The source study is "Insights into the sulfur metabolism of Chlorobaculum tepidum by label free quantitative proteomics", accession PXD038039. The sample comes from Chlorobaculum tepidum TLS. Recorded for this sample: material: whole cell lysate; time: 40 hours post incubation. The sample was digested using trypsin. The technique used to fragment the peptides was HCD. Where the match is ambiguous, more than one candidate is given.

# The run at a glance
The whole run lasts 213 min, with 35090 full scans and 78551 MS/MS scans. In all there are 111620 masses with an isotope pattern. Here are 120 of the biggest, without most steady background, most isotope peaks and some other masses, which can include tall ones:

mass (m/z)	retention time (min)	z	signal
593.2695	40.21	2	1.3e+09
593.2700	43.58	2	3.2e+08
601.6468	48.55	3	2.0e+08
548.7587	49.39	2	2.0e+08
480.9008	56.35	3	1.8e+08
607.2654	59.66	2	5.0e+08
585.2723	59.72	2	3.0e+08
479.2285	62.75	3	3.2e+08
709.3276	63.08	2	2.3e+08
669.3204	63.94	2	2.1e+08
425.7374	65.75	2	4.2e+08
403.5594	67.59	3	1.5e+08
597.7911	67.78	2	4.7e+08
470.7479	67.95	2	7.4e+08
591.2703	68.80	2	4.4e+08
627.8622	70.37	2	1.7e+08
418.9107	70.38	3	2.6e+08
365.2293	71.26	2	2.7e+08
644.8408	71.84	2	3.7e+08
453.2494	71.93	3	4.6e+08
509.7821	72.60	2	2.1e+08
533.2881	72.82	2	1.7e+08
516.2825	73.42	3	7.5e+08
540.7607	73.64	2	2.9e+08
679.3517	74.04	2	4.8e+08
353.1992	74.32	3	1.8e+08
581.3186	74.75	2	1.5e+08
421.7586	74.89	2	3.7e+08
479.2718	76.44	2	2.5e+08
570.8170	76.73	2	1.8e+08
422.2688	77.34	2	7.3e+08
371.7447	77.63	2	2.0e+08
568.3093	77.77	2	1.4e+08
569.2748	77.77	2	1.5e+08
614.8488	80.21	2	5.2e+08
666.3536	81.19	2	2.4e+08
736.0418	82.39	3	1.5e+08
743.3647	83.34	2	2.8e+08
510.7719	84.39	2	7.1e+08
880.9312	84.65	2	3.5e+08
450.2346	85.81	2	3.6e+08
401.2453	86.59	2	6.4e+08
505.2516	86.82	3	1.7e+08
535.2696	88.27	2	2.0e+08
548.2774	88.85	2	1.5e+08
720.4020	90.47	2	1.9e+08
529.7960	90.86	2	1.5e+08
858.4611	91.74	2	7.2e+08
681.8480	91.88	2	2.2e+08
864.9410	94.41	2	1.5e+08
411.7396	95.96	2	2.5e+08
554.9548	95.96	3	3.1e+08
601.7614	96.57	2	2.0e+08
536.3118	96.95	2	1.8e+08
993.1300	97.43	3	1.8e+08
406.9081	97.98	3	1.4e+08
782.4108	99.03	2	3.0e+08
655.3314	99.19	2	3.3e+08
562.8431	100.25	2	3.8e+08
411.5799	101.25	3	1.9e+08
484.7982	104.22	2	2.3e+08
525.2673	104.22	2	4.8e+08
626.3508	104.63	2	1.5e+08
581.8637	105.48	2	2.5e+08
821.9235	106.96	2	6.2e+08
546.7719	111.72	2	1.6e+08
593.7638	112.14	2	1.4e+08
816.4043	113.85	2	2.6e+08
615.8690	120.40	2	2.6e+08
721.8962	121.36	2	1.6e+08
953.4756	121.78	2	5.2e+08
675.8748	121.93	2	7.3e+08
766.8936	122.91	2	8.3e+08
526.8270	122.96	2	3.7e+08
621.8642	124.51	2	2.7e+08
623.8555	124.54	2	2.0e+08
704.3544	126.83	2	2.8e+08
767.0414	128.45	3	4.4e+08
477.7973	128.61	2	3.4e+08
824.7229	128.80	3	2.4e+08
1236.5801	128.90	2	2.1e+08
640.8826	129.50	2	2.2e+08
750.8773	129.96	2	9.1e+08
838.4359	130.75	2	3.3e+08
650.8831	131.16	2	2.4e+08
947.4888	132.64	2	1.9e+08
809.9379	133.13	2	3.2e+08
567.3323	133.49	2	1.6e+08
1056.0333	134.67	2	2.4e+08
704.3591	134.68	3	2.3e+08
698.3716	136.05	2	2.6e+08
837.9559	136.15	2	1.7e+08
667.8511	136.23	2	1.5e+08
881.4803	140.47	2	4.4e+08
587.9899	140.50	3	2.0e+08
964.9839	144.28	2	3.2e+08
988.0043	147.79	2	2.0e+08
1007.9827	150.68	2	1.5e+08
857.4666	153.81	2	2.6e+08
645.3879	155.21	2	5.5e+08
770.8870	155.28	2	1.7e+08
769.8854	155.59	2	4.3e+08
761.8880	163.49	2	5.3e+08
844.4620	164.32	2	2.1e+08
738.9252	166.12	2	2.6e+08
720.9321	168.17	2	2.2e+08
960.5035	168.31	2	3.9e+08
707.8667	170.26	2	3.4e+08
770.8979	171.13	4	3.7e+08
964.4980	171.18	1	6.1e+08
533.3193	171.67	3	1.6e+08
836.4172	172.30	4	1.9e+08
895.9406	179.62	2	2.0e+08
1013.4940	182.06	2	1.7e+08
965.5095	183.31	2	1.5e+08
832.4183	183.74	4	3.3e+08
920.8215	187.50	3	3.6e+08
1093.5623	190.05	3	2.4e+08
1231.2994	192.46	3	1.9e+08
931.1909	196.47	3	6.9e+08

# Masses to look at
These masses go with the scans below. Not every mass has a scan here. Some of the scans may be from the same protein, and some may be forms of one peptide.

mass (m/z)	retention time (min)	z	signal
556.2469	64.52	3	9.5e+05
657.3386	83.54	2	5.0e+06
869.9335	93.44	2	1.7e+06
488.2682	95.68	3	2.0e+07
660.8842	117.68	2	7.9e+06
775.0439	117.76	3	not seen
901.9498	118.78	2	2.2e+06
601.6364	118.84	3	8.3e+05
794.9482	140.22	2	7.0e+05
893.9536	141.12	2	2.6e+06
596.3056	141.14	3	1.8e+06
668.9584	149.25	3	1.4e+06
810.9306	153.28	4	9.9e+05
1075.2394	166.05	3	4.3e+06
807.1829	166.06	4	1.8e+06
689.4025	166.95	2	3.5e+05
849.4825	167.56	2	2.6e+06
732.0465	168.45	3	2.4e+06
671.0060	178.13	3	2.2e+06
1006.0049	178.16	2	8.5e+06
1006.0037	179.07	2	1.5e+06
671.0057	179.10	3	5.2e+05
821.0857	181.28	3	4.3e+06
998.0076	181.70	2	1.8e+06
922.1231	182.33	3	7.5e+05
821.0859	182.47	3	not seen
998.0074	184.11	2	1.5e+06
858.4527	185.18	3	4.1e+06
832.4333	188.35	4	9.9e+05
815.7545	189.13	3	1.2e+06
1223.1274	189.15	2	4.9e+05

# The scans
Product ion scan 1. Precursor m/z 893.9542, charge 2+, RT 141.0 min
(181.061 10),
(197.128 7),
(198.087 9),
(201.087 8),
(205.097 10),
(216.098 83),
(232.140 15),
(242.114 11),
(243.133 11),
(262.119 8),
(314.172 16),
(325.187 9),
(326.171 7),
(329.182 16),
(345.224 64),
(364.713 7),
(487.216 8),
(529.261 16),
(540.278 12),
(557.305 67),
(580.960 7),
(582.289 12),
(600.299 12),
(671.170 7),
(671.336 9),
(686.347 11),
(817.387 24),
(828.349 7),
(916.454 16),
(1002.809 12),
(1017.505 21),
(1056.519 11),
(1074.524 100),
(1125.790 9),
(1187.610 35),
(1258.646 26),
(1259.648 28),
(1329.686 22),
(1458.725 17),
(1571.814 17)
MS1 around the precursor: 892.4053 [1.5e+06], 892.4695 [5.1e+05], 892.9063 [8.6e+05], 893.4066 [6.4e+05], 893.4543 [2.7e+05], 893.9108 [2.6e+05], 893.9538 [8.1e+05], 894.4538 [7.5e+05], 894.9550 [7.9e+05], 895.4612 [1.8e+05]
Peak assignments: 232.14 = y2, 345.22 = y3, 557.31 = y5, 686.35 = y6, 817.39 = y7, 916.45 = y8, 1017.51 = y9, 1074.52 = y10, 1187.61 = y11, 1258.65 = y12, 1329.69 = y13, 1458.73 = y14, 1571.81 = y15, 216.10 = b2, 329.18 = b3, 529.26 = b5, 600.30 = b6, 540.28 = y5-NH3, 1056.52 = y10-H2O, 198.09 = b2-H2O, 582.29 = b6-H2O, 201.09 = EA internal, 243.13 = IE internal, 314.17 = IEA internal, 326.17 = PDL internal, 1259.65 = y12 13C
Proposed peptide: SQIEAALGTVMEPDLGR 0.99
From: Iron-sulfur cluster carrier protein (CT1785, Q8KBK2)

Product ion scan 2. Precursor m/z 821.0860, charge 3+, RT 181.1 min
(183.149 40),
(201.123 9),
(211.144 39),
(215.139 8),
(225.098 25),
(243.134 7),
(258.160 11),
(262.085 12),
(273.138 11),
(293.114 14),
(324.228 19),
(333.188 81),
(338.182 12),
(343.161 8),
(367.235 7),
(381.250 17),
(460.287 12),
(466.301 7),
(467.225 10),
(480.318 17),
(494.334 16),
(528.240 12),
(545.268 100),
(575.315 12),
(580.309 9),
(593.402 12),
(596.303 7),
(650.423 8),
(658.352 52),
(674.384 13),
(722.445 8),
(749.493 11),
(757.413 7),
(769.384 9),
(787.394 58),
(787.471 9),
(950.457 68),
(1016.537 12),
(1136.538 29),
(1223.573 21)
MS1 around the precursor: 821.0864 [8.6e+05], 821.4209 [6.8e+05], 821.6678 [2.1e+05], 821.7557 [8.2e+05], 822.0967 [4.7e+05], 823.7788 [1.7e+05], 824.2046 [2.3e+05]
Peak assignments: 333.19 = y3, 545.27 = y5, 273.14 = y5 2+, 658.35 = y6, 787.39 = y7, 950.46 = y8, 1136.54 = y9, 1223.57 = y10, 466.30 = b5, 749.49 = b8, 258.16 = y2-H2O, 528.24 = y5-NH3, 769.38 = y7-H2O, 183.15 = PI-CO internal, 211.14 = PI internal, 215.14 = EL-CO internal, 243.13 = EL internal, 262.09 = NM(ox) internal, 293.11 = YE internal, 324.23 = PIL internal, 343.16 = VEN internal, 367.24 = GVPI internal, 381.25 = PILG internal, 494.33 = PILGL internal, 593.40 = PILGLV internal
Proposed peptide: VGVPILGLVENM(ox)SWYELPDGTR 0.90
From: Iron-sulfur cluster carrier protein (CT1785, Q8KBK2)

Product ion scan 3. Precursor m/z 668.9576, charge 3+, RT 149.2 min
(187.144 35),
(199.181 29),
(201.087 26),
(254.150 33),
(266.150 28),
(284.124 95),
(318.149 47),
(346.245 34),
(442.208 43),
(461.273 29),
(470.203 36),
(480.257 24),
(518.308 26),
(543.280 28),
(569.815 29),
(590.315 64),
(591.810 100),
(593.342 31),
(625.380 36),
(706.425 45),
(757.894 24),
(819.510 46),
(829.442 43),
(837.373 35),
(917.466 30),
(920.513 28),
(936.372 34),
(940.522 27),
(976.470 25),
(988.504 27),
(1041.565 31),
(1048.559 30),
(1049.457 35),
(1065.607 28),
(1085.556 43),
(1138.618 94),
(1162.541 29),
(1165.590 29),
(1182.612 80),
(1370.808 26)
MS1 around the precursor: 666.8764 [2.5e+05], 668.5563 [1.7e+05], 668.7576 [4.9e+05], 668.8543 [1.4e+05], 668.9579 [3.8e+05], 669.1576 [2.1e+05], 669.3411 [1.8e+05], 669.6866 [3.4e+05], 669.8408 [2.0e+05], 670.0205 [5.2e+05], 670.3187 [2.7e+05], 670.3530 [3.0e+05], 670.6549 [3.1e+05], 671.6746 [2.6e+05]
Peak assignments: no assignments
Proposed peptide: unidentified
Some peaks fit a peptide that may have been co-isolated: VAM(ox)PADWPNNLLIKDHVIIPPANNVEDAKK [z=5] - 318.15 = b3, 346.25 = y3, 461.27 = y4, 590.32 = y5, 917.47 = y8, 988.50 = y9, 1085.56 = y10, 1182.61 = y11

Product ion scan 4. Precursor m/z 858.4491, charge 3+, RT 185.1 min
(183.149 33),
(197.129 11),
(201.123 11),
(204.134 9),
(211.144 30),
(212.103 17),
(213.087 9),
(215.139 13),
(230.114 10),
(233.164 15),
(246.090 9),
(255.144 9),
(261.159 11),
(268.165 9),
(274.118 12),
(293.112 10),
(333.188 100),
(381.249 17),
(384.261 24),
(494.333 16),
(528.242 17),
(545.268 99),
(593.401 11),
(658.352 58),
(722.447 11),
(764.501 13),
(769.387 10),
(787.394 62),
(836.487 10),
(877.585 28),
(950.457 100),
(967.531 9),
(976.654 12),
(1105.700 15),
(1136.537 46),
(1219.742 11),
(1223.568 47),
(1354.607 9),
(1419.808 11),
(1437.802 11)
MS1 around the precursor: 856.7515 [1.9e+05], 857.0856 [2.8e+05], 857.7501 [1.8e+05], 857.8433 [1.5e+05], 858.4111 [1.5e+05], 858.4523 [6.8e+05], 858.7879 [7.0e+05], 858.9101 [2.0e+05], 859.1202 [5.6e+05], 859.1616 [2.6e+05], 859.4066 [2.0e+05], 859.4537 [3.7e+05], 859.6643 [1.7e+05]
Against scan 2, the neutral mass is about 112.09 Da heavier. Recurring here: that scan's y3, y5, y6, y7, y8, y9 and y10.
Peak assignments: 333.19 = y3, 545.27 = y5, 658.35 = y6, 787.39 = y7, 950.46 = y8, 1136.54 = y9, 1223.57 = y10, 1354.61 = y11, 384.26 = b4, 764.50 = b8, 877.59 = b9, 976.65 = b10, 1105.70 = b11, 1219.74 = b12, 1437.80 = b14, 528.24 = y5-NH3, 769.39 = y7-H2O, 211.14 = b2-NH3, 268.17 = b3-NH3, 1419.81 = b14-H2O, 197.13 = VP internal, 213.09 = PD internal, 246.09 = NM internal, 274.12 = SW internal, 293.11 = YE internal, 381.25 = PILG internal, 494.33 = PILGL internal, 593.40 = PILGLV internal
Proposed peptide: KVGVPILGLVENMSWYELPDGTR 0.99
From: Iron-sulfur cluster carrier protein (CT1785, Q8KBK2)

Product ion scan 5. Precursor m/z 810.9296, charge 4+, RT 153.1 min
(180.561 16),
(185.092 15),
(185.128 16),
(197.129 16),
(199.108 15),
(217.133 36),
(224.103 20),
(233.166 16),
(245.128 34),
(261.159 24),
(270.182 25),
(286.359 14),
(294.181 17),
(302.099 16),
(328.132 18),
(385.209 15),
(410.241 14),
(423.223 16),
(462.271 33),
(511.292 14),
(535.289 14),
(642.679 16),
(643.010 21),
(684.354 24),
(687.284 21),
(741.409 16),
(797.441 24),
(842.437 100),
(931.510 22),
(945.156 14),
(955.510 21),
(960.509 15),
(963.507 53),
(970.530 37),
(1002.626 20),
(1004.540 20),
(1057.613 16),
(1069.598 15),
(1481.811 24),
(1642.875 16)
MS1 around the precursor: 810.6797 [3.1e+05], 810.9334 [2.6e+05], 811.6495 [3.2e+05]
Peak assignments: 842.44 = y7, 970.53 = y8, 1069.60 = y9, 1481.81 = y13, 741.41 = y13 2+, 963.51 = y17 2+, 642.68 = y17 3+, 270.18 = b3, 684.35 = b7, 797.44 = b8, 960.51 = b9, 931.51 = y17-CH4SO 2+, 302.10 = DAD internal, 643.01 = y17 3+ 13C
Proposed peptide: VGLIDADLYGPSIPTM(ox)VGLQNVKPEVQNQK with an M+1 precursor 0.85
From: Iron-sulfur cluster carrier protein (CT1785, Q8KBK2)

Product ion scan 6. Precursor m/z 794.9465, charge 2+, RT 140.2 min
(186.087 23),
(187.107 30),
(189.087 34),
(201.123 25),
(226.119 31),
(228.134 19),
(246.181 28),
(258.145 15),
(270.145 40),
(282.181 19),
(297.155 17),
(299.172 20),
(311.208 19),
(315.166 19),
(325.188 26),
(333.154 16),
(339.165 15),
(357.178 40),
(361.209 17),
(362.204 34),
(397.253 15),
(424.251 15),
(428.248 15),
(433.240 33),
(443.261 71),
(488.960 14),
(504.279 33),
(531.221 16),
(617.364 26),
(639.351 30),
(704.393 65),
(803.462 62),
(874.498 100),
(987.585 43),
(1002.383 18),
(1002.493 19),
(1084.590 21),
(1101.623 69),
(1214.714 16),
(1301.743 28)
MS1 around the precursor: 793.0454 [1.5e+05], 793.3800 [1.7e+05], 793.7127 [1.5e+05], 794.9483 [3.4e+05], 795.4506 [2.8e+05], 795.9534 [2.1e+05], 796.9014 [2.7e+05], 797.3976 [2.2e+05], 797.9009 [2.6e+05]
Peak assignments: 362.20 = y4, 433.24 = y5, 504.28 = y6, 617.36 = y7, 704.39 = y8, 803.46 = y9, 874.50 = y10, 987.59 = y11, 1101.62 = y12, 1214.71 = y13, 1301.74 = y14, 189.09 = b2, 201.12 = y2-NH3, 258.15 = y3-NH3, 1084.59 = y12-NH3, 270.15 = b3-H2O, 357.18 = b4-H2O, 187.11 = VS internal, 228.13 = LN internal, 297.16 = SLN-H2O internal, 299.17 = NLA internal, 315.17 = SLN internal, 428.25 = SLNL internal
Proposed peptide: STVSLNLAVSLAASGAK 0.99
From: Iron-sulfur cluster carrier protein (CT1785, Q8KBK2)

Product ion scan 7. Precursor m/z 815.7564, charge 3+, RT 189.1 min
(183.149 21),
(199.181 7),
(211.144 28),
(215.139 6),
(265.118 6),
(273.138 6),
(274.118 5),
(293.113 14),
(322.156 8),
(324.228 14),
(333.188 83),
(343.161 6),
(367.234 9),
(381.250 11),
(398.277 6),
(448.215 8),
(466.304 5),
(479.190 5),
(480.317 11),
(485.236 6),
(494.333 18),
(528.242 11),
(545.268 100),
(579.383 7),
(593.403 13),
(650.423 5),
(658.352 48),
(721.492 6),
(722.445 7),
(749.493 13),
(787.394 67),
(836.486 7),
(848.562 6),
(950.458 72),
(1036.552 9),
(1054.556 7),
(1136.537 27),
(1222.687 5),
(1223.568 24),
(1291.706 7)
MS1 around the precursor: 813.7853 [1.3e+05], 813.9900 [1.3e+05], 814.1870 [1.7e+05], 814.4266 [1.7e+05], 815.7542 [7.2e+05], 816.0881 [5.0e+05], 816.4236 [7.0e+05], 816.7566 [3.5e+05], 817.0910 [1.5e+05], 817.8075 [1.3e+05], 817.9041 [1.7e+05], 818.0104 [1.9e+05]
Against scan 2, this peptide measures about 15.99 Da lighter. The peaks in common include that scan's y3, y5, y5 2+, y6, y7, y8, y9 and y10.
Peak assignments: 333.19 = y3, 448.22 = y4, 545.27 = y5, 273.14 = y5 2+, 658.35 = y6, 787.39 = y7, 950.46 = y8, 1136.54 = y9, 1223.57 = y10, 466.30 = b5, 579.38 = b6, 749.49 = b8, 848.56 = b9, 1222.69 = b12, 528.24 = y5-NH3, 1291.71 = b13-H2O, 721.49 = a8, 183.15 = PI-CO internal, 211.14 = PI internal, 265.12 = YE-CO internal, 274.12 = SW internal, 293.11 = YE internal, 324.23 = PIL internal, 343.16 = VEN internal, 367.23 = GVPI internal, 381.25 = PILG internal, 479.19 = WYE internal, 494.33 = PILGL internal, 593.40 = PILGLV internal
Proposed peptide: VGVPILGLVENMSWYELPDGTR 0.99
From: Iron-sulfur cluster carrier protein (CT1785, Q8KBK2)

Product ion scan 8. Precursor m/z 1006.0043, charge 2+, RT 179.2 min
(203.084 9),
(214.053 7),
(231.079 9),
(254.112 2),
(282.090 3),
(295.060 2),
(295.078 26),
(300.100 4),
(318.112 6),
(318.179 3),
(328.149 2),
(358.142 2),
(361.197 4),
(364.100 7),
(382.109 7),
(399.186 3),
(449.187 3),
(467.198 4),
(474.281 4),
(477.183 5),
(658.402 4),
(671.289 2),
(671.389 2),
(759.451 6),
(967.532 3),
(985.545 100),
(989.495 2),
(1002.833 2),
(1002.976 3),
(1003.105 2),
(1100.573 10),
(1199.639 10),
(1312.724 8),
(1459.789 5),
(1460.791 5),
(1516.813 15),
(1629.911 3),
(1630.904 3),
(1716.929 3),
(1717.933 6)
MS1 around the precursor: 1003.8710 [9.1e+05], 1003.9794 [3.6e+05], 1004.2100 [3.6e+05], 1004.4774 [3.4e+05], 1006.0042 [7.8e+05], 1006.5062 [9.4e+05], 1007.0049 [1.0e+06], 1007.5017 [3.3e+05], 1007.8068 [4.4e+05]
Peak assignments: 361.20 = y2, 474.28 = y3, 658.40 = y5, 759.45 = y6, 985.55 = y8, 1100.57 = y9, 1199.64 = y10, 1312.72 = y11, 1459.79 = y12, 1516.81 = y13, 1629.91 = y14, 1716.93 = y15, 295.08 = b2, 382.11 = b3, 967.53 = y8-H2O, 231.08 = b2-CH4SO, 318.11 = b3-CH4SO, 364.10 = b3-H2O, 477.18 = b4-H2O, 318.18 = IGF internal, 328.15 = PET internal, 399.19 = PETA internal, 1460.79 = y12 13C, 1630.90 = y14 13C, 1717.93 = y15 13C
Proposed peptide: M(ox)M(ox)SIGFLVDPETALIWR 0.99
From: Iron-sulfur cluster carrier protein (CT1785, Q8KBK2)

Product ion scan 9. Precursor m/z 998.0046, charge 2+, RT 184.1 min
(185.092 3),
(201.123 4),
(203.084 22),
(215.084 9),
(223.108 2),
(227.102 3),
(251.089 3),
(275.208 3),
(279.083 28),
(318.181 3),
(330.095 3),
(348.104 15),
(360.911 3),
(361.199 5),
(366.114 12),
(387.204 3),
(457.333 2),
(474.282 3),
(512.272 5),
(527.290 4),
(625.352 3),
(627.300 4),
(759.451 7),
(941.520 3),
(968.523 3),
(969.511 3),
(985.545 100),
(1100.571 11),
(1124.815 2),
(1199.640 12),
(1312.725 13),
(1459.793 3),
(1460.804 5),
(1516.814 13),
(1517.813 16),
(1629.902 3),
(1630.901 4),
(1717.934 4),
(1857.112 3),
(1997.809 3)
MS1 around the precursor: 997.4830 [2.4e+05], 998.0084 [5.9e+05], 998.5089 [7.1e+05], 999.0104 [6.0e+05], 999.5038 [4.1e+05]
Relative to scan 8, the neutral mass is about 16.00 Da lighter. Recurring here: scan 8's y6, y8, y9, y10, y11, y12, y13 and y14. Shifted by that mass: scan 8's b2 to 279.08, b3 to 366.11.
Peak assignments: 361.20 = y2, 474.28 = y3, 759.45 = y6, 985.55 = y8, 1100.57 = y9, 1199.64 = y10, 1312.73 = y11, 1459.79 = y12, 1516.81 = y13, 1629.90 = y14, 279.08 = b2, 366.11 = b3, 968.52 = y8-NH3, 215.08 = b2-CH4SO, 348.10 = b3-H2O, 251.09 = a2, 201.12 = SI internal, 227.10 = PE internal, 318.18 = IGF internal, 512.27 = PETAL internal, 625.35 = PETALI internal, 1460.80 = y12 13C, 1517.81 = y13 13C, 1630.90 = y14 13C
Proposed peptide: M(ox)MSIGFLVDPETALIWR 0.50; or MM(ox)SIGFLVDPETALIWR 0.50
Too few site-determining ions to place the modification firmly.
From: Iron-sulfur cluster carrier protein (CT1785, Q8KBK2)

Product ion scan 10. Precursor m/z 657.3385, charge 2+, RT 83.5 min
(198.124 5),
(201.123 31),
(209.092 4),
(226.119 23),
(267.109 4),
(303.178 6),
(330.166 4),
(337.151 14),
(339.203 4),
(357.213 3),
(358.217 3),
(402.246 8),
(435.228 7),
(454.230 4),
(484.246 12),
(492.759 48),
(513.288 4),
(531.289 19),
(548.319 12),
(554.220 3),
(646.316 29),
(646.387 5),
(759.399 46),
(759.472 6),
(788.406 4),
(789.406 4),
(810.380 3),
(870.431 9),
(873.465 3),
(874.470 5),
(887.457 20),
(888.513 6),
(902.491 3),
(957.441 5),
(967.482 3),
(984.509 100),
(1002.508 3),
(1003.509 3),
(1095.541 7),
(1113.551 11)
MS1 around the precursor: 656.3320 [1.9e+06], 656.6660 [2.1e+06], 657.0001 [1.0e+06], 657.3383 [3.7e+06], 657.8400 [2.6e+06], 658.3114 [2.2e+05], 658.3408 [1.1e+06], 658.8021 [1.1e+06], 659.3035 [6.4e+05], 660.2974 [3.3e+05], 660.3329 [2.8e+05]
Peak assignments: 303.18 = y2, 402.25 = y3, 531.29 = y4, 646.32 = y5, 759.40 = y6, 887.46 = y7, 984.51 = y8, 492.76 = y8 2+, 1113.55 = y9, 201.12 = b2, 330.17 = b3, 870.43 = y7-NH3, 435.23 = y7-H2O 2+, 967.48 = y8-NH3, 484.25 = y8-NH3 2+, 1095.54 = y9-H2O, 198.12 = PQ-CO internal, 226.12 = PQ internal, 339.20 = PQL internal, 454.23 = PQLD internal
Proposed peptide: SLEPQLDEVQR 0.99
From: MoaA/nifB/pqqE family protein (CT1749, Q8KBN6)

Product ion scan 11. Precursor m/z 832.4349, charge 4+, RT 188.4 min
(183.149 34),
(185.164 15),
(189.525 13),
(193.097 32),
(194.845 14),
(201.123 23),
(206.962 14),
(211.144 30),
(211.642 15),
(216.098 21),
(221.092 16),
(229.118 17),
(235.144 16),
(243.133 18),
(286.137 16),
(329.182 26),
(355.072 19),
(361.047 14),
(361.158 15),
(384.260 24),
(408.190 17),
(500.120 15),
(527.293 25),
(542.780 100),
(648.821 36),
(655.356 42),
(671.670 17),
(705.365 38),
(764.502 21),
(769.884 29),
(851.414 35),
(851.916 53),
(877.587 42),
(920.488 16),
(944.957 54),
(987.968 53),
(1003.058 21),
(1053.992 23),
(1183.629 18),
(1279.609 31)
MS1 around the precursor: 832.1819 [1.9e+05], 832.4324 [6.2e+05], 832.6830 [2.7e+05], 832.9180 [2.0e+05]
Peak assignments: 655.36 = y5, 542.78 = y9 2+, 648.82 = y11 2+, 705.37 = y12 2+, 769.88 = y13 2+, 851.41 = y14 2+, 987.97 = y16 2+, 384.26 = b4, 764.50 = b8, 877.59 = b9, 1279.61 = y11-NH3, 211.14 = b2-NH3, 201.12 = VE-CO internal, 229.12 = VE internal, 243.13 = EL internal, 851.92 = y14 2+ 13C
Proposed peptide: KVGVPILGLVENMSWYELPDGTRDYIFGR with an M+2 precursor 0.90
From: Iron-sulfur cluster carrier protein (CT1785, Q8KBK2)

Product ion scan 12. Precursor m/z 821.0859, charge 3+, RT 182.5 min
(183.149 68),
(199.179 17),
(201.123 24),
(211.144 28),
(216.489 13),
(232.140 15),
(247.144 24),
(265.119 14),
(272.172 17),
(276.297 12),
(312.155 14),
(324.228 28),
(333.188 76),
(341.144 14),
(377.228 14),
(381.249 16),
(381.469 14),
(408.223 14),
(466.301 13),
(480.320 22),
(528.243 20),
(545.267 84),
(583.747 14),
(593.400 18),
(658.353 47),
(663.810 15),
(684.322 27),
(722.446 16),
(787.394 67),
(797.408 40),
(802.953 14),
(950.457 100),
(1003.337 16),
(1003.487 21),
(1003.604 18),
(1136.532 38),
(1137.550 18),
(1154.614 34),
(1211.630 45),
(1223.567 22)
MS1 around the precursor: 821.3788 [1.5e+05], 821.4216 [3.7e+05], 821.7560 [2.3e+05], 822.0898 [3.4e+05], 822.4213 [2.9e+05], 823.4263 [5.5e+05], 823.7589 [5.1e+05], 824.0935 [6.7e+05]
The same precursor as scan 2. Shared peaks include that scan's b5, y3, y5, y6, y7, y8, y9 and y10.
Peak assignments: 333.19 = y3, 545.27 = y5, 658.35 = y6, 787.39 = y7, 950.46 = y8, 1136.53 = y9, 1223.57 = y10, 466.30 = b5, 528.24 = y5-NH3, 183.15 = PI-CO internal, 211.14 = PI internal, 324.23 = PIL internal, 381.25 = PILG internal, 593.40 = PILGLV internal
Proposed peptide: VGVPILGLVENM(ox)SWYELPDGTR 0.90
From: Iron-sulfur cluster carrier protein (CT1785, Q8KBK2)

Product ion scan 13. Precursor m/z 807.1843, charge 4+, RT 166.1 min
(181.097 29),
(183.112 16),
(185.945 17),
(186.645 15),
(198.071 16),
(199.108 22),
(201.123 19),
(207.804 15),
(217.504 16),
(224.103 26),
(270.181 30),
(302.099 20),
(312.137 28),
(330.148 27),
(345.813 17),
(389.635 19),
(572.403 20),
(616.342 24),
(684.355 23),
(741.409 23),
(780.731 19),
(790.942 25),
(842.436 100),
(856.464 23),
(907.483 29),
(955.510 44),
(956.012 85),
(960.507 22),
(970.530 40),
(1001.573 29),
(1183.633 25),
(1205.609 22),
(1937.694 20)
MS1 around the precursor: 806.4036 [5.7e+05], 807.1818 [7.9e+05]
Peak assignments: 616.34 = y5, 842.44 = y7, 970.53 = y8, 1183.63 = y10, 741.41 = y13 2+, 790.94 = y14 2+, 856.46 = y15 2+, 955.51 = y17 2+, 270.18 = b3, 684.36 = b7, 960.51 = b9, 181.10 = PT-H2O internal, 183.11 = SI-H2O internal, 199.11 = PT internal, 201.12 = SI internal, 302.10 = DAD internal, 312.14 = PTM-H2O internal, 330.15 = PTM internal, 956.01 = y17 2+ 13C
Proposed peptide: VGLIDADLYGPSIPTMVGLQNVKPEVQNQK with an M+2 precursor 0.90
From: Iron-sulfur cluster carrier protein (CT1785, Q8KBK2)

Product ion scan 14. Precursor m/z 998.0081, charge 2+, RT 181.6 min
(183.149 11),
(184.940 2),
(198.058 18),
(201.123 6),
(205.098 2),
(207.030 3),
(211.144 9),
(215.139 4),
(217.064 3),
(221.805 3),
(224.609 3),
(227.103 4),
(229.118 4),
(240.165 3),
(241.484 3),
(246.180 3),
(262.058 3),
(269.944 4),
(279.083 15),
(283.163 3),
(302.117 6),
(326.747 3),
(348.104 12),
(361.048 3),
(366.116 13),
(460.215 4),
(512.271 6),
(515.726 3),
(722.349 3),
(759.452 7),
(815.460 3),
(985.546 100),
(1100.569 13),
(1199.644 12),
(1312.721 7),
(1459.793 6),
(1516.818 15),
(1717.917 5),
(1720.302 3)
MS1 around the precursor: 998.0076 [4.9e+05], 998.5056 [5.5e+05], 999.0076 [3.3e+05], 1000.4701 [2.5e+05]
Against scan 8, this peptide measures about 15.99 Da lighter. Recurring here: scan 8's y6, y8, y9, y10, y11, y12 and y13. Shifted by that mass: that scan's b2 to 279.08, b3 to 366.12.
Peak assignments: 759.45 = y6, 985.55 = y8, 1100.57 = y9, 1199.64 = y10, 1312.72 = y11, 1459.79 = y12, 1516.82 = y13, 815.46 = y14 2+, 279.08 = b2, 366.12 = b3, 302.12 = b3-CH4SO, 348.10 = b3-H2O, 201.12 = SI internal, 205.10 = GF internal, 227.10 = PE internal, 512.27 = PETAL internal
Proposed peptide: MM(ox)SIGFLVDPETALIWR 0.65; or M(ox)MSIGFLVDPETALIWR 0.35
Too few site-determining ions to place the modification firmly.
From: Iron-sulfur cluster carrier protein (CT1785, Q8KBK2)

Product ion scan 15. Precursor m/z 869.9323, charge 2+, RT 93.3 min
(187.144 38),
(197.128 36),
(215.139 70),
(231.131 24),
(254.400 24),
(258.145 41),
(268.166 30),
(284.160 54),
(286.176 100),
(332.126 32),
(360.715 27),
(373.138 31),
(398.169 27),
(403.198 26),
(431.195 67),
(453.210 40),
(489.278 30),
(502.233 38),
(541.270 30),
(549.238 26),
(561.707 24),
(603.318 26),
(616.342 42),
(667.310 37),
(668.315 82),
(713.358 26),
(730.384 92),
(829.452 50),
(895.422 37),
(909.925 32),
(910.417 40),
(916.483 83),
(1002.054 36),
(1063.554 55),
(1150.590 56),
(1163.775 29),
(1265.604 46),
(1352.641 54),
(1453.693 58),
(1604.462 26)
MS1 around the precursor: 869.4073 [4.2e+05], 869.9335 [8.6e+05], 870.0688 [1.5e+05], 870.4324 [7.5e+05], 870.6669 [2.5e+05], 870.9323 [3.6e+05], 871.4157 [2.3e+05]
Peak assignments: 616.34 = y5, 730.38 = y6, 829.45 = y7, 916.48 = y8, 1063.55 = y9, 1150.59 = y10, 1265.60 = y11, 1352.64 = y12, 1453.69 = y13, 286.18 = b3, 910.42 = b9, 258.15 = y2-NH3, 713.36 = y6-NH3, 668.32 = y12-NH3 2+, 268.17 = b3-H2O, 187.14 = LT-CO internal, 197.13 = LT-H2O internal, 215.14 = LT internal
Proposed peptide: TALTSDSFSVNNNLQK 0.95
From: MoaA/nifB/pqqE family protein (CT1749, Q8KBN6)

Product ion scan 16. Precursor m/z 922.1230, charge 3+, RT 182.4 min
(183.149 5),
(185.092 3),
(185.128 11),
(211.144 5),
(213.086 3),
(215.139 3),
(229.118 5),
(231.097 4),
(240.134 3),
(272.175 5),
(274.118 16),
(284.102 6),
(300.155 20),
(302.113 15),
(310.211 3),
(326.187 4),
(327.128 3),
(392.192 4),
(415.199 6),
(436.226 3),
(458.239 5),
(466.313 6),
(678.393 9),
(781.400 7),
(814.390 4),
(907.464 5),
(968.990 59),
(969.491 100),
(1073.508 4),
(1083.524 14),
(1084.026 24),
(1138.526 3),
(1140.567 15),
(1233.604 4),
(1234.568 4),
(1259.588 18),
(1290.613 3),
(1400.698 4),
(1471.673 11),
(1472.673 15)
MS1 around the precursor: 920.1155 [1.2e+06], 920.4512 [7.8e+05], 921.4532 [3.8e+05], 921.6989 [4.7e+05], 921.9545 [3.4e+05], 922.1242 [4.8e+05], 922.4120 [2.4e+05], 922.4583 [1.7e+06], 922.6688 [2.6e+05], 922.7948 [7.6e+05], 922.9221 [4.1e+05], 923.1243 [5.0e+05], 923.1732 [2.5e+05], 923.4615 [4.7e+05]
Peak assignments: 781.40 = y6, 1073.51 = y8, 1259.59 = y9, 1471.67 = y11, 814.39 = y12 2+, 968.99 = y15 2+, 1083.52 = y18 2+, 1290.61 = y21 2+, 185.13 = b2, 300.16 = b3, 392.19 = y3-NH3, 310.21 = PLV internal, 327.13 = GGDP internal, 415.20 = IDW internal, 466.31 = PLVR internal, 678.39 = PLVRPD internal, 969.49 = y15 2+ 13C, 1084.03 = y18 2+ 13C, 1472.67 = y11 13C
Proposed peptide: AIDWLGGDPLVRPDWYELMQYAR 0.90
From: MoaA/nifB/pqqE family protein (CT1749, Q8KBN6)

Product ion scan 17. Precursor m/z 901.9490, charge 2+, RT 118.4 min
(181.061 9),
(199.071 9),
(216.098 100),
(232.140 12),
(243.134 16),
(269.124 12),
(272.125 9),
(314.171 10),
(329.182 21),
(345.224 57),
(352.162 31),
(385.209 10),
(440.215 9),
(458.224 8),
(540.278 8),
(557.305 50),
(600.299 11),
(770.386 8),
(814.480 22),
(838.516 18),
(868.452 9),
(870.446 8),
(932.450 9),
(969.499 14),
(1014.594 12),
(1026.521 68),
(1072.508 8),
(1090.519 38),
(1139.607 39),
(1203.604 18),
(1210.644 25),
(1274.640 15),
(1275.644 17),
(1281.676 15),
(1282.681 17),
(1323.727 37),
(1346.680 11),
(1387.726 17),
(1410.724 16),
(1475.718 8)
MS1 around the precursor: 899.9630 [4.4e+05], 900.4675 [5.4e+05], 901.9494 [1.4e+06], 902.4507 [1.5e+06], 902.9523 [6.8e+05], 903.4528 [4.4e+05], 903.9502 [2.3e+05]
Compared with scan 1, the neutral mass is about 15.99 Da heavier. Shared peaks include scan 1's b2, b3, b6, y2, y3 and y5. Moved by the same mass: scan 1's y8 to 932.45, y10 to 1090.52, y11 to 1203.60, y12 to 1274.64.
Peak assignments: 232.14 = y2, 345.22 = y3, 557.31 = y5, 932.45 = y8, 1090.52 = y10, 1203.60 = y11, 1274.64 = y12, 216.10 = b2, 329.18 = b3, 458.22 = b4, 600.30 = b6, 540.28 = y5-NH3, 868.45 = y8-CH4SO, 969.50 = y9-CH4SO, 1026.52 = y10-CH4SO, 1072.51 = y10-H2O, 1139.61 = y11-CH4SO, 1210.64 = y12-CH4SO, 1281.68 = y13-CH4SO, 1410.72 = y14-CH4SO, 199.07 = b2-NH3, 440.22 = b4-H2O, 243.13 = IE internal, 272.13 = EAA internal, 314.17 = IEA internal, 385.21 = IEAA internal, 1275.64 = y12 13C, 1282.68 = y13-CH4SO 13C
Proposed peptide: SQIEAALGTVM(ox)EPDLGR 0.99
From: Iron-sulfur cluster carrier protein (CT1785, Q8KBK2)
Probably co-isolated: GGPGM(ox)PEM(ox)LSPTSAIIGR [z=2] - 269.12 = b4, 814.48 = y8, 1014.59 = y10, 1387.73 = y13

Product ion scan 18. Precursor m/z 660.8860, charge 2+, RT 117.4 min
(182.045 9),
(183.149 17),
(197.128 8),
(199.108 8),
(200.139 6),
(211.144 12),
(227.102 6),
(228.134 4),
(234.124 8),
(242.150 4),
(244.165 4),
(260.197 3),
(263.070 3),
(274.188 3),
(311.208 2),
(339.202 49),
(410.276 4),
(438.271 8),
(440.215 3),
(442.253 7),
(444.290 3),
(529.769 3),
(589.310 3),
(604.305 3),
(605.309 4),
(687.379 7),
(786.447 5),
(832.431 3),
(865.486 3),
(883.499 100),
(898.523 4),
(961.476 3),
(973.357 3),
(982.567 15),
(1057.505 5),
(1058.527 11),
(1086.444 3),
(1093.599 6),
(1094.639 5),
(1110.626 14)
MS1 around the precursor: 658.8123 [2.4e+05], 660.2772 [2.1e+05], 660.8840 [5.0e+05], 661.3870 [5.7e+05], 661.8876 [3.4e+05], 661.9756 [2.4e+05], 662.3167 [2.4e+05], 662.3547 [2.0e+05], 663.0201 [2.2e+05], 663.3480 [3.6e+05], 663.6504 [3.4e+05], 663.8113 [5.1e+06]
Peak assignments: no assignments
Proposed peptide: not identified

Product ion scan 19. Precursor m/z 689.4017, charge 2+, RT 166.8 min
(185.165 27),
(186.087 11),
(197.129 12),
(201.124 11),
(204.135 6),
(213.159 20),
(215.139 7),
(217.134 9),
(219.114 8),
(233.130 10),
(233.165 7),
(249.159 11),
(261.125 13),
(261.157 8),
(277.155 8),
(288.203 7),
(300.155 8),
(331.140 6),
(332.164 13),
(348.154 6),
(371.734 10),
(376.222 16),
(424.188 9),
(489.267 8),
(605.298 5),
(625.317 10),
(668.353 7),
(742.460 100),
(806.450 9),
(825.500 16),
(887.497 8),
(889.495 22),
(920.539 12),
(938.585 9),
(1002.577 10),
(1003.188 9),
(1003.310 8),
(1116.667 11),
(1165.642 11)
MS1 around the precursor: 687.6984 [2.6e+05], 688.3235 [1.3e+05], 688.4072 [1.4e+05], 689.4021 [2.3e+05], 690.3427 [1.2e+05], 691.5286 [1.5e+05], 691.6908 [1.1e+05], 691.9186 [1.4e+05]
Peak assignments: 288.20 = y2, 742.46 = y6, 371.73 = y6 2+, 889.50 = y7, 1002.58 = y8, 1165.64 = y9, 213.16 = b2, 376.22 = b3, 825.50 = y7-CH4SO, 938.59 = y8-CH4SO, 185.17 = a2, 233.13 = LM(ox)-CO internal, 233.17 = FI-CO internal, 249.16 = YL-CO internal, 261.13 = LM(ox) internal, 261.16 = FI internal, 277.16 = YL internal, 424.19 = YLM(ox) internal
Proposed peptide: LVYLM(ox)PPFIIR 0.99
From: Adenosylmethionine-8-amino-7-oxononanoate aminotransferase (bioA, Q8KGC1)

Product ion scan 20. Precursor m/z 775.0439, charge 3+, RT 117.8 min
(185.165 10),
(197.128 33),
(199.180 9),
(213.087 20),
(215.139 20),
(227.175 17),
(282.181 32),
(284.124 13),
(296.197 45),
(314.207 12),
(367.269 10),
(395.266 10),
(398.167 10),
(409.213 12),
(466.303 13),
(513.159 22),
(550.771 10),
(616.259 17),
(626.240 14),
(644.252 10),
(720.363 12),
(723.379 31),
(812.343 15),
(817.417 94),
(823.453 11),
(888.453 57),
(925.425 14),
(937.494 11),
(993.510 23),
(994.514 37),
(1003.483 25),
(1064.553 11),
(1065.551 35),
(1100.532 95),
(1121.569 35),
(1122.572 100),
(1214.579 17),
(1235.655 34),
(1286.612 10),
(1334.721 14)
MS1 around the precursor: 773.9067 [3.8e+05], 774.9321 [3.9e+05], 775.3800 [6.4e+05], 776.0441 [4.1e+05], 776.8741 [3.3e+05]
Peak assignments: 720.36 = y7, 817.42 = y8, 409.21 = y8 2+, 888.45 = y9, 1003.48 = y10, 1100.53 = y11, 550.77 = y11 2+, 1214.58 = y12, 644.25 = b7, 812.34 = b9, 925.43 = b10, 513.16 = b6-H2O, 626.24 = b7-H2O, 616.26 = a7, 282.18 = IPA internal, 284.12 = PDA internal, 395.27 = IPAI internal, 398.17 = ANPD internal, 466.30 = PAIIA internal
Proposed peptide: EGGDN(deam)GIPAIIANPDAPTSQAASR 0.80
From: Iron-sulfur cluster carrier protein (CT1785, Q8KBK2), if the peptide is right

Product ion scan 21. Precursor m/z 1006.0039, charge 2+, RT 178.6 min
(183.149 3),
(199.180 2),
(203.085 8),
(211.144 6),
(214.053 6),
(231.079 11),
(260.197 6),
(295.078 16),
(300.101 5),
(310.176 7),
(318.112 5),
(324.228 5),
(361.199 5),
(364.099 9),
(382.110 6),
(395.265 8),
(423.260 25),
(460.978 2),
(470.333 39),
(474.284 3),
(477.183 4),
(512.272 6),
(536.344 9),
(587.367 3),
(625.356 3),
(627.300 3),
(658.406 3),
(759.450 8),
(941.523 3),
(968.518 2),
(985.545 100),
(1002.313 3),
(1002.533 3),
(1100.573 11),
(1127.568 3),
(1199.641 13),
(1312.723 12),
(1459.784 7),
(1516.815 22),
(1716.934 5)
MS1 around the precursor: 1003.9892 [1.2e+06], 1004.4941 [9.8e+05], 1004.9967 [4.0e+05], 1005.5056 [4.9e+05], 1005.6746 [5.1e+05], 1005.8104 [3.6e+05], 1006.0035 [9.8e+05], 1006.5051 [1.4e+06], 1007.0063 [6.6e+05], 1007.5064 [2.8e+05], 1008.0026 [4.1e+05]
Same precursor as scan 8. The peaks in common include that scan's y6, y8, y9, y10, y11, y12, y13 and y15.
Peak assignments: 361.20 = y2, 474.28 = y3, 587.37 = y4, 658.41 = y5, 759.45 = y6, 985.55 = y8, 1100.57 = y9, 1199.64 = y10, 1312.72 = y11, 1459.78 = y12, 1516.82 = y13, 1716.93 = y15, 295.08 = b2, 382.11 = b3, 968.52 = y8-NH3, 231.08 = b2-CH4SO, 318.11 = b3-CH4SO, 364.10 = b3-H2O, 477.18 = b4-H2O, 512.27 = PETAL internal, 625.36 = PETALI internal
Proposed peptide: M(ox)M(ox)SIGFLVDPETALIWR 0.99
From: Iron-sulfur cluster carrier protein (CT1785, Q8KBK2)

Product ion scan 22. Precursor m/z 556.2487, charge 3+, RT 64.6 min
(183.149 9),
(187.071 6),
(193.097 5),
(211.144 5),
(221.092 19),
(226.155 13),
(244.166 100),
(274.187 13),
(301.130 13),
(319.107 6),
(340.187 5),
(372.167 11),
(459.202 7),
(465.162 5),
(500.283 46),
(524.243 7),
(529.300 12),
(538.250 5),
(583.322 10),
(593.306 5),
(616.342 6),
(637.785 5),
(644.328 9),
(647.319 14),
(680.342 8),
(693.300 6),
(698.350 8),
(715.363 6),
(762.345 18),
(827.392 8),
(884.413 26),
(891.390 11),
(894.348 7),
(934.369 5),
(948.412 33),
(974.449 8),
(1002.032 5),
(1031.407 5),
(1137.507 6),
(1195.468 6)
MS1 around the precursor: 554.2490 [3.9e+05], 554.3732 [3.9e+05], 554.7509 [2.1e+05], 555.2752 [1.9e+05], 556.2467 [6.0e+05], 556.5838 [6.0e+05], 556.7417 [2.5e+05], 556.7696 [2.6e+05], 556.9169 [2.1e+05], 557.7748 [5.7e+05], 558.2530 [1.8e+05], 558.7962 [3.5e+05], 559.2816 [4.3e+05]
Peak assignments: 244.17 = y2, 529.30 = y5, 644.33 = y6, 715.36 = y7, 974.45 = y10, 1137.51 = y11, 637.79 = y12 2+, 693.30 = b6, 1195.47 = b12, 226.16 = y2-H2O, 934.37 = b9-H2O, 372.17 = AYH internal, 459.20 = SAYH internal
Proposed peptide: ASAYHYSGDADGLDPK 0.99
From: MoaA/nifB/pqqE family protein (CT1749, Q8KBN6)
Probably co-isolated: YGEDM(ox)PEVR [z=2] - 221.09 = b2, 274.19 = y2, 465.16 = b4, 500.28 = y4, 647.32 = y5, 762.35 = y6, 891.39 = y7, 948.41 = y8

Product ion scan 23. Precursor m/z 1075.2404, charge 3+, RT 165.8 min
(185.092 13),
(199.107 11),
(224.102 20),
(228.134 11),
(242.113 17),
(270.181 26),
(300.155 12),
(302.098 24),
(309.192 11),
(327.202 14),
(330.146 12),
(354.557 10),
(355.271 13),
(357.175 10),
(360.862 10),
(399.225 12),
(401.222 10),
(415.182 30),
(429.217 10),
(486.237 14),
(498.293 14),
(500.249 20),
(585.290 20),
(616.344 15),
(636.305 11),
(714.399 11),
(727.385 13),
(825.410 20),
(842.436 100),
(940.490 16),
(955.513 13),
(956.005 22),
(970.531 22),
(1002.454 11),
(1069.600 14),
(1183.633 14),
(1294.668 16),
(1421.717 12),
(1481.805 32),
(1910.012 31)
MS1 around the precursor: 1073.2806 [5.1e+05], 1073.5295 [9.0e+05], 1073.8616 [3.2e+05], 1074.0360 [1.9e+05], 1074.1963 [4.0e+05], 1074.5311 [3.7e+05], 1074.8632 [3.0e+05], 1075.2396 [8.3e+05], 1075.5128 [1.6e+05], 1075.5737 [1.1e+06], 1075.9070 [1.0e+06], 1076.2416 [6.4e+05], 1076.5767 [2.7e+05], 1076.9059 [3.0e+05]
Peak assignments: 616.34 = y5, 842.44 = y7, 970.53 = y8, 1069.60 = y9, 1183.63 = y10, 1481.81 = y13, 1910.01 = y17, 955.51 = y17 2+, 270.18 = b3, 498.29 = b5, 500.25 = y4-NH3, 825.41 = y7-NH3, 1294.67 = y11-NH3, 185.09 = PS internal, 199.11 = PT internal, 224.10 = GPS-H2O internal, 228.13 = VQ internal, 242.11 = GPS internal, 300.16 = IDA internal, 302.10 = DAD internal, 330.15 = PTM internal, 357.18 = EVQ internal, 399.23 = GLID internal, 401.22 = MVGL internal, 415.18 = IDAD internal, 429.22 = PTMV internal, 486.24 = PTMVG internal
Proposed peptide: VGLIDADLYGPSIPTMVGLQNVKPEVQNQK 0.90
From: Iron-sulfur cluster carrier protein (CT1785, Q8KBK2)

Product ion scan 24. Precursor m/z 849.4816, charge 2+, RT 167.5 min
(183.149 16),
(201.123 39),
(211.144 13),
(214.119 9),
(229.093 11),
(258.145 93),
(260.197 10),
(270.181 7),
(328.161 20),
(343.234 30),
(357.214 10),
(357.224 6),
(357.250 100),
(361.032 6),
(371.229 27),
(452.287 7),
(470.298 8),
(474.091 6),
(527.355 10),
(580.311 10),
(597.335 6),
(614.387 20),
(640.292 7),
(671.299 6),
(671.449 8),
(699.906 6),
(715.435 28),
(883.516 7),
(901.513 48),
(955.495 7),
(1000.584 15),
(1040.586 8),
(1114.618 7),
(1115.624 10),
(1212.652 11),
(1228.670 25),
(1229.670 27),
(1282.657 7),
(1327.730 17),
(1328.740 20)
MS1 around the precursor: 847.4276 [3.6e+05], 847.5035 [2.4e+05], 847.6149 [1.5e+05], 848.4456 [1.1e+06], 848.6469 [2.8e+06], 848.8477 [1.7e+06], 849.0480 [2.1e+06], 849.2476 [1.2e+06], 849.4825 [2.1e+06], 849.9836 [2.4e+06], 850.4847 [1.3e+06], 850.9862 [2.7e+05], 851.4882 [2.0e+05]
Peak assignments: 260.20 = y2, 357.25 = y3, 527.36 = y5, 614.39 = y6, 715.44 = y7, 901.51 = y8, 1000.58 = y9, 1114.62 = y10, 1228.67 = y11, 1327.73 = y12, 201.12 = b2, 258.15 = b3, 371.23 = b4, 470.30 = b5, 452.29 = b5-H2O, 343.23 = a4, 183.15 = LP-CO internal, 211.14 = LP internal, 214.12 = VN internal, 229.09 = NN internal, 270.18 = GLV internal, 328.16 = VNN internal, 1229.67 = y11 13C, 1328.74 = y12 13C
Proposed peptide: SLGLVNNVWTSGLPLK 0.99
From: MoaA/nifB/pqqE family protein (CT1749, Q8KBN6)

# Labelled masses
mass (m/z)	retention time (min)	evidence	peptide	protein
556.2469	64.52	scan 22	ASAYHYSGDADGLDPK	MoaA/nifB/pqqE family protein (Q8KBN6)
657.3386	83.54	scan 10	SLEPQLDEVQR	MoaA/nifB/pqqE family protein (Q8KBN6)
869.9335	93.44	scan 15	TALTSDSFSVNNNLQK	MoaA/nifB/pqqE family protein (Q8KBN6)
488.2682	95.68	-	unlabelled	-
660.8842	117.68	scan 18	unlabelled	-
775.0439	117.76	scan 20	EGGDN(deam)GIPAIIANPDAPTSQAASR (uncertain)	Iron-sulfur cluster carrier protein (Q8KBK2), if the peptide is right
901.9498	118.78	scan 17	SQIEAALGTVM(ox)EPDLGR	Iron-sulfur cluster carrier protein (Q8KBK2)
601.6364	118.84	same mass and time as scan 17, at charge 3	SQIEAALGTVM(ox)EPDLGR	Iron-sulfur cluster carrier protein (Q8KBK2)
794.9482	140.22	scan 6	STVSLNLAVSLAASGAK	Iron-sulfur cluster carrier protein (Q8KBK2)
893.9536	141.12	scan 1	SQIEAALGTVMEPDLGR	Iron-sulfur cluster carrier protein (Q8KBK2)
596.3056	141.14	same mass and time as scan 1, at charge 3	SQIEAALGTVMEPDLGR	Iron-sulfur cluster carrier protein (Q8KBK2)
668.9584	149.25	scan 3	unlabelled	-
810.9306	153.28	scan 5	VGLIDADLYGPSIPTM(ox)VGLQNVKPEVQNQK with an M+1 precursor	Iron-sulfur cluster carrier protein (Q8KBK2)
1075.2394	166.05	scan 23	VGLIDADLYGPSIPTMVGLQNVKPEVQNQK	Iron-sulfur cluster carrier protein (Q8KBK2)
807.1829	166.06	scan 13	VGLIDADLYGPSIPTMVGLQNVKPEVQNQK with an M+2 precursor	Iron-sulfur cluster carrier protein (Q8KBK2)
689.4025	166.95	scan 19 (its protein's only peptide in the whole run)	LVYLM(ox)PPFIIR	bioA (rests on one peptide)
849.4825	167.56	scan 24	SLGLVNNVWTSGLPLK	MoaA/nifB/pqqE family protein (Q8KBN6)
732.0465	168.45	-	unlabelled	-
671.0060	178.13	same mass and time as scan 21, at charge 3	M(ox)M(ox)SIGFLVDPETALIWR	Iron-sulfur cluster carrier protein (Q8KBK2)
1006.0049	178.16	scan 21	M(ox)M(ox)SIGFLVDPETALIWR	Iron-sulfur cluster carrier protein (Q8KBK2)
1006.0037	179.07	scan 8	M(ox)M(ox)SIGFLVDPETALIWR	Iron-sulfur cluster carrier protein (Q8KBK2)
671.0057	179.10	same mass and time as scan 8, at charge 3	M(ox)M(ox)SIGFLVDPETALIWR	Iron-sulfur cluster carrier protein (Q8KBK2)
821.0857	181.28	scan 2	VGVPILGLVENM(ox)SWYELPDGTR	Iron-sulfur cluster carrier protein (Q8KBK2)
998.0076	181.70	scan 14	MM(ox)SIGFLVDPETALIWR (site uncertain)	Iron-sulfur cluster carrier protein (Q8KBK2)
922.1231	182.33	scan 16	AIDWLGGDPLVRPDWYELMQYAR	MoaA/nifB/pqqE family protein (Q8KBN6)
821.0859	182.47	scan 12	VGVPILGLVENM(ox)SWYELPDGTR	Iron-sulfur cluster carrier protein (Q8KBK2)
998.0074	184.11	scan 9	M(ox)MSIGFLVDPETALIWR (site uncertain)	Iron-sulfur cluster carrier protein (Q8KBK2)
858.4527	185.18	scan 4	KVGVPILGLVENMSWYELPDGTR	Iron-sulfur cluster carrier protein (Q8KBK2)
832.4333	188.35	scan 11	KVGVPILGLVENMSWYELPDGTRDYIFGR with an M+2 precursor	Iron-sulfur cluster carrier protein (Q8KBK2)
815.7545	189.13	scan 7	VGVPILGLVENMSWYELPDGTR	Iron-sulfur cluster carrier protein (Q8KBK2)
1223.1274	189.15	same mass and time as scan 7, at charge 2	VGVPILGLVENMSWYELPDGTR	Iron-sulfur cluster carrier protein (Q8KBK2)

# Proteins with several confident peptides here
- Scans 1, 2, 4, 5, 6, 7, 8, 9, 11, 12, 13, 14, 17, 21 and 23: 7 peptides of Iron-sulfur cluster carrier protein (CT1785, Q8KBK2). These scans cover residues 7-23, 136-182, 193-209 and 279-307 of its 375 residues. Scan 20 may belong here too.
- Scans 10, 15, 16, 22 and 24: 5 peptides of MoaA/nifB/pqqE family protein (CT1749, Q8KBN6). These scans cover residues 84-122, 229-239, 336-351 and 357-372 of its 382 residues.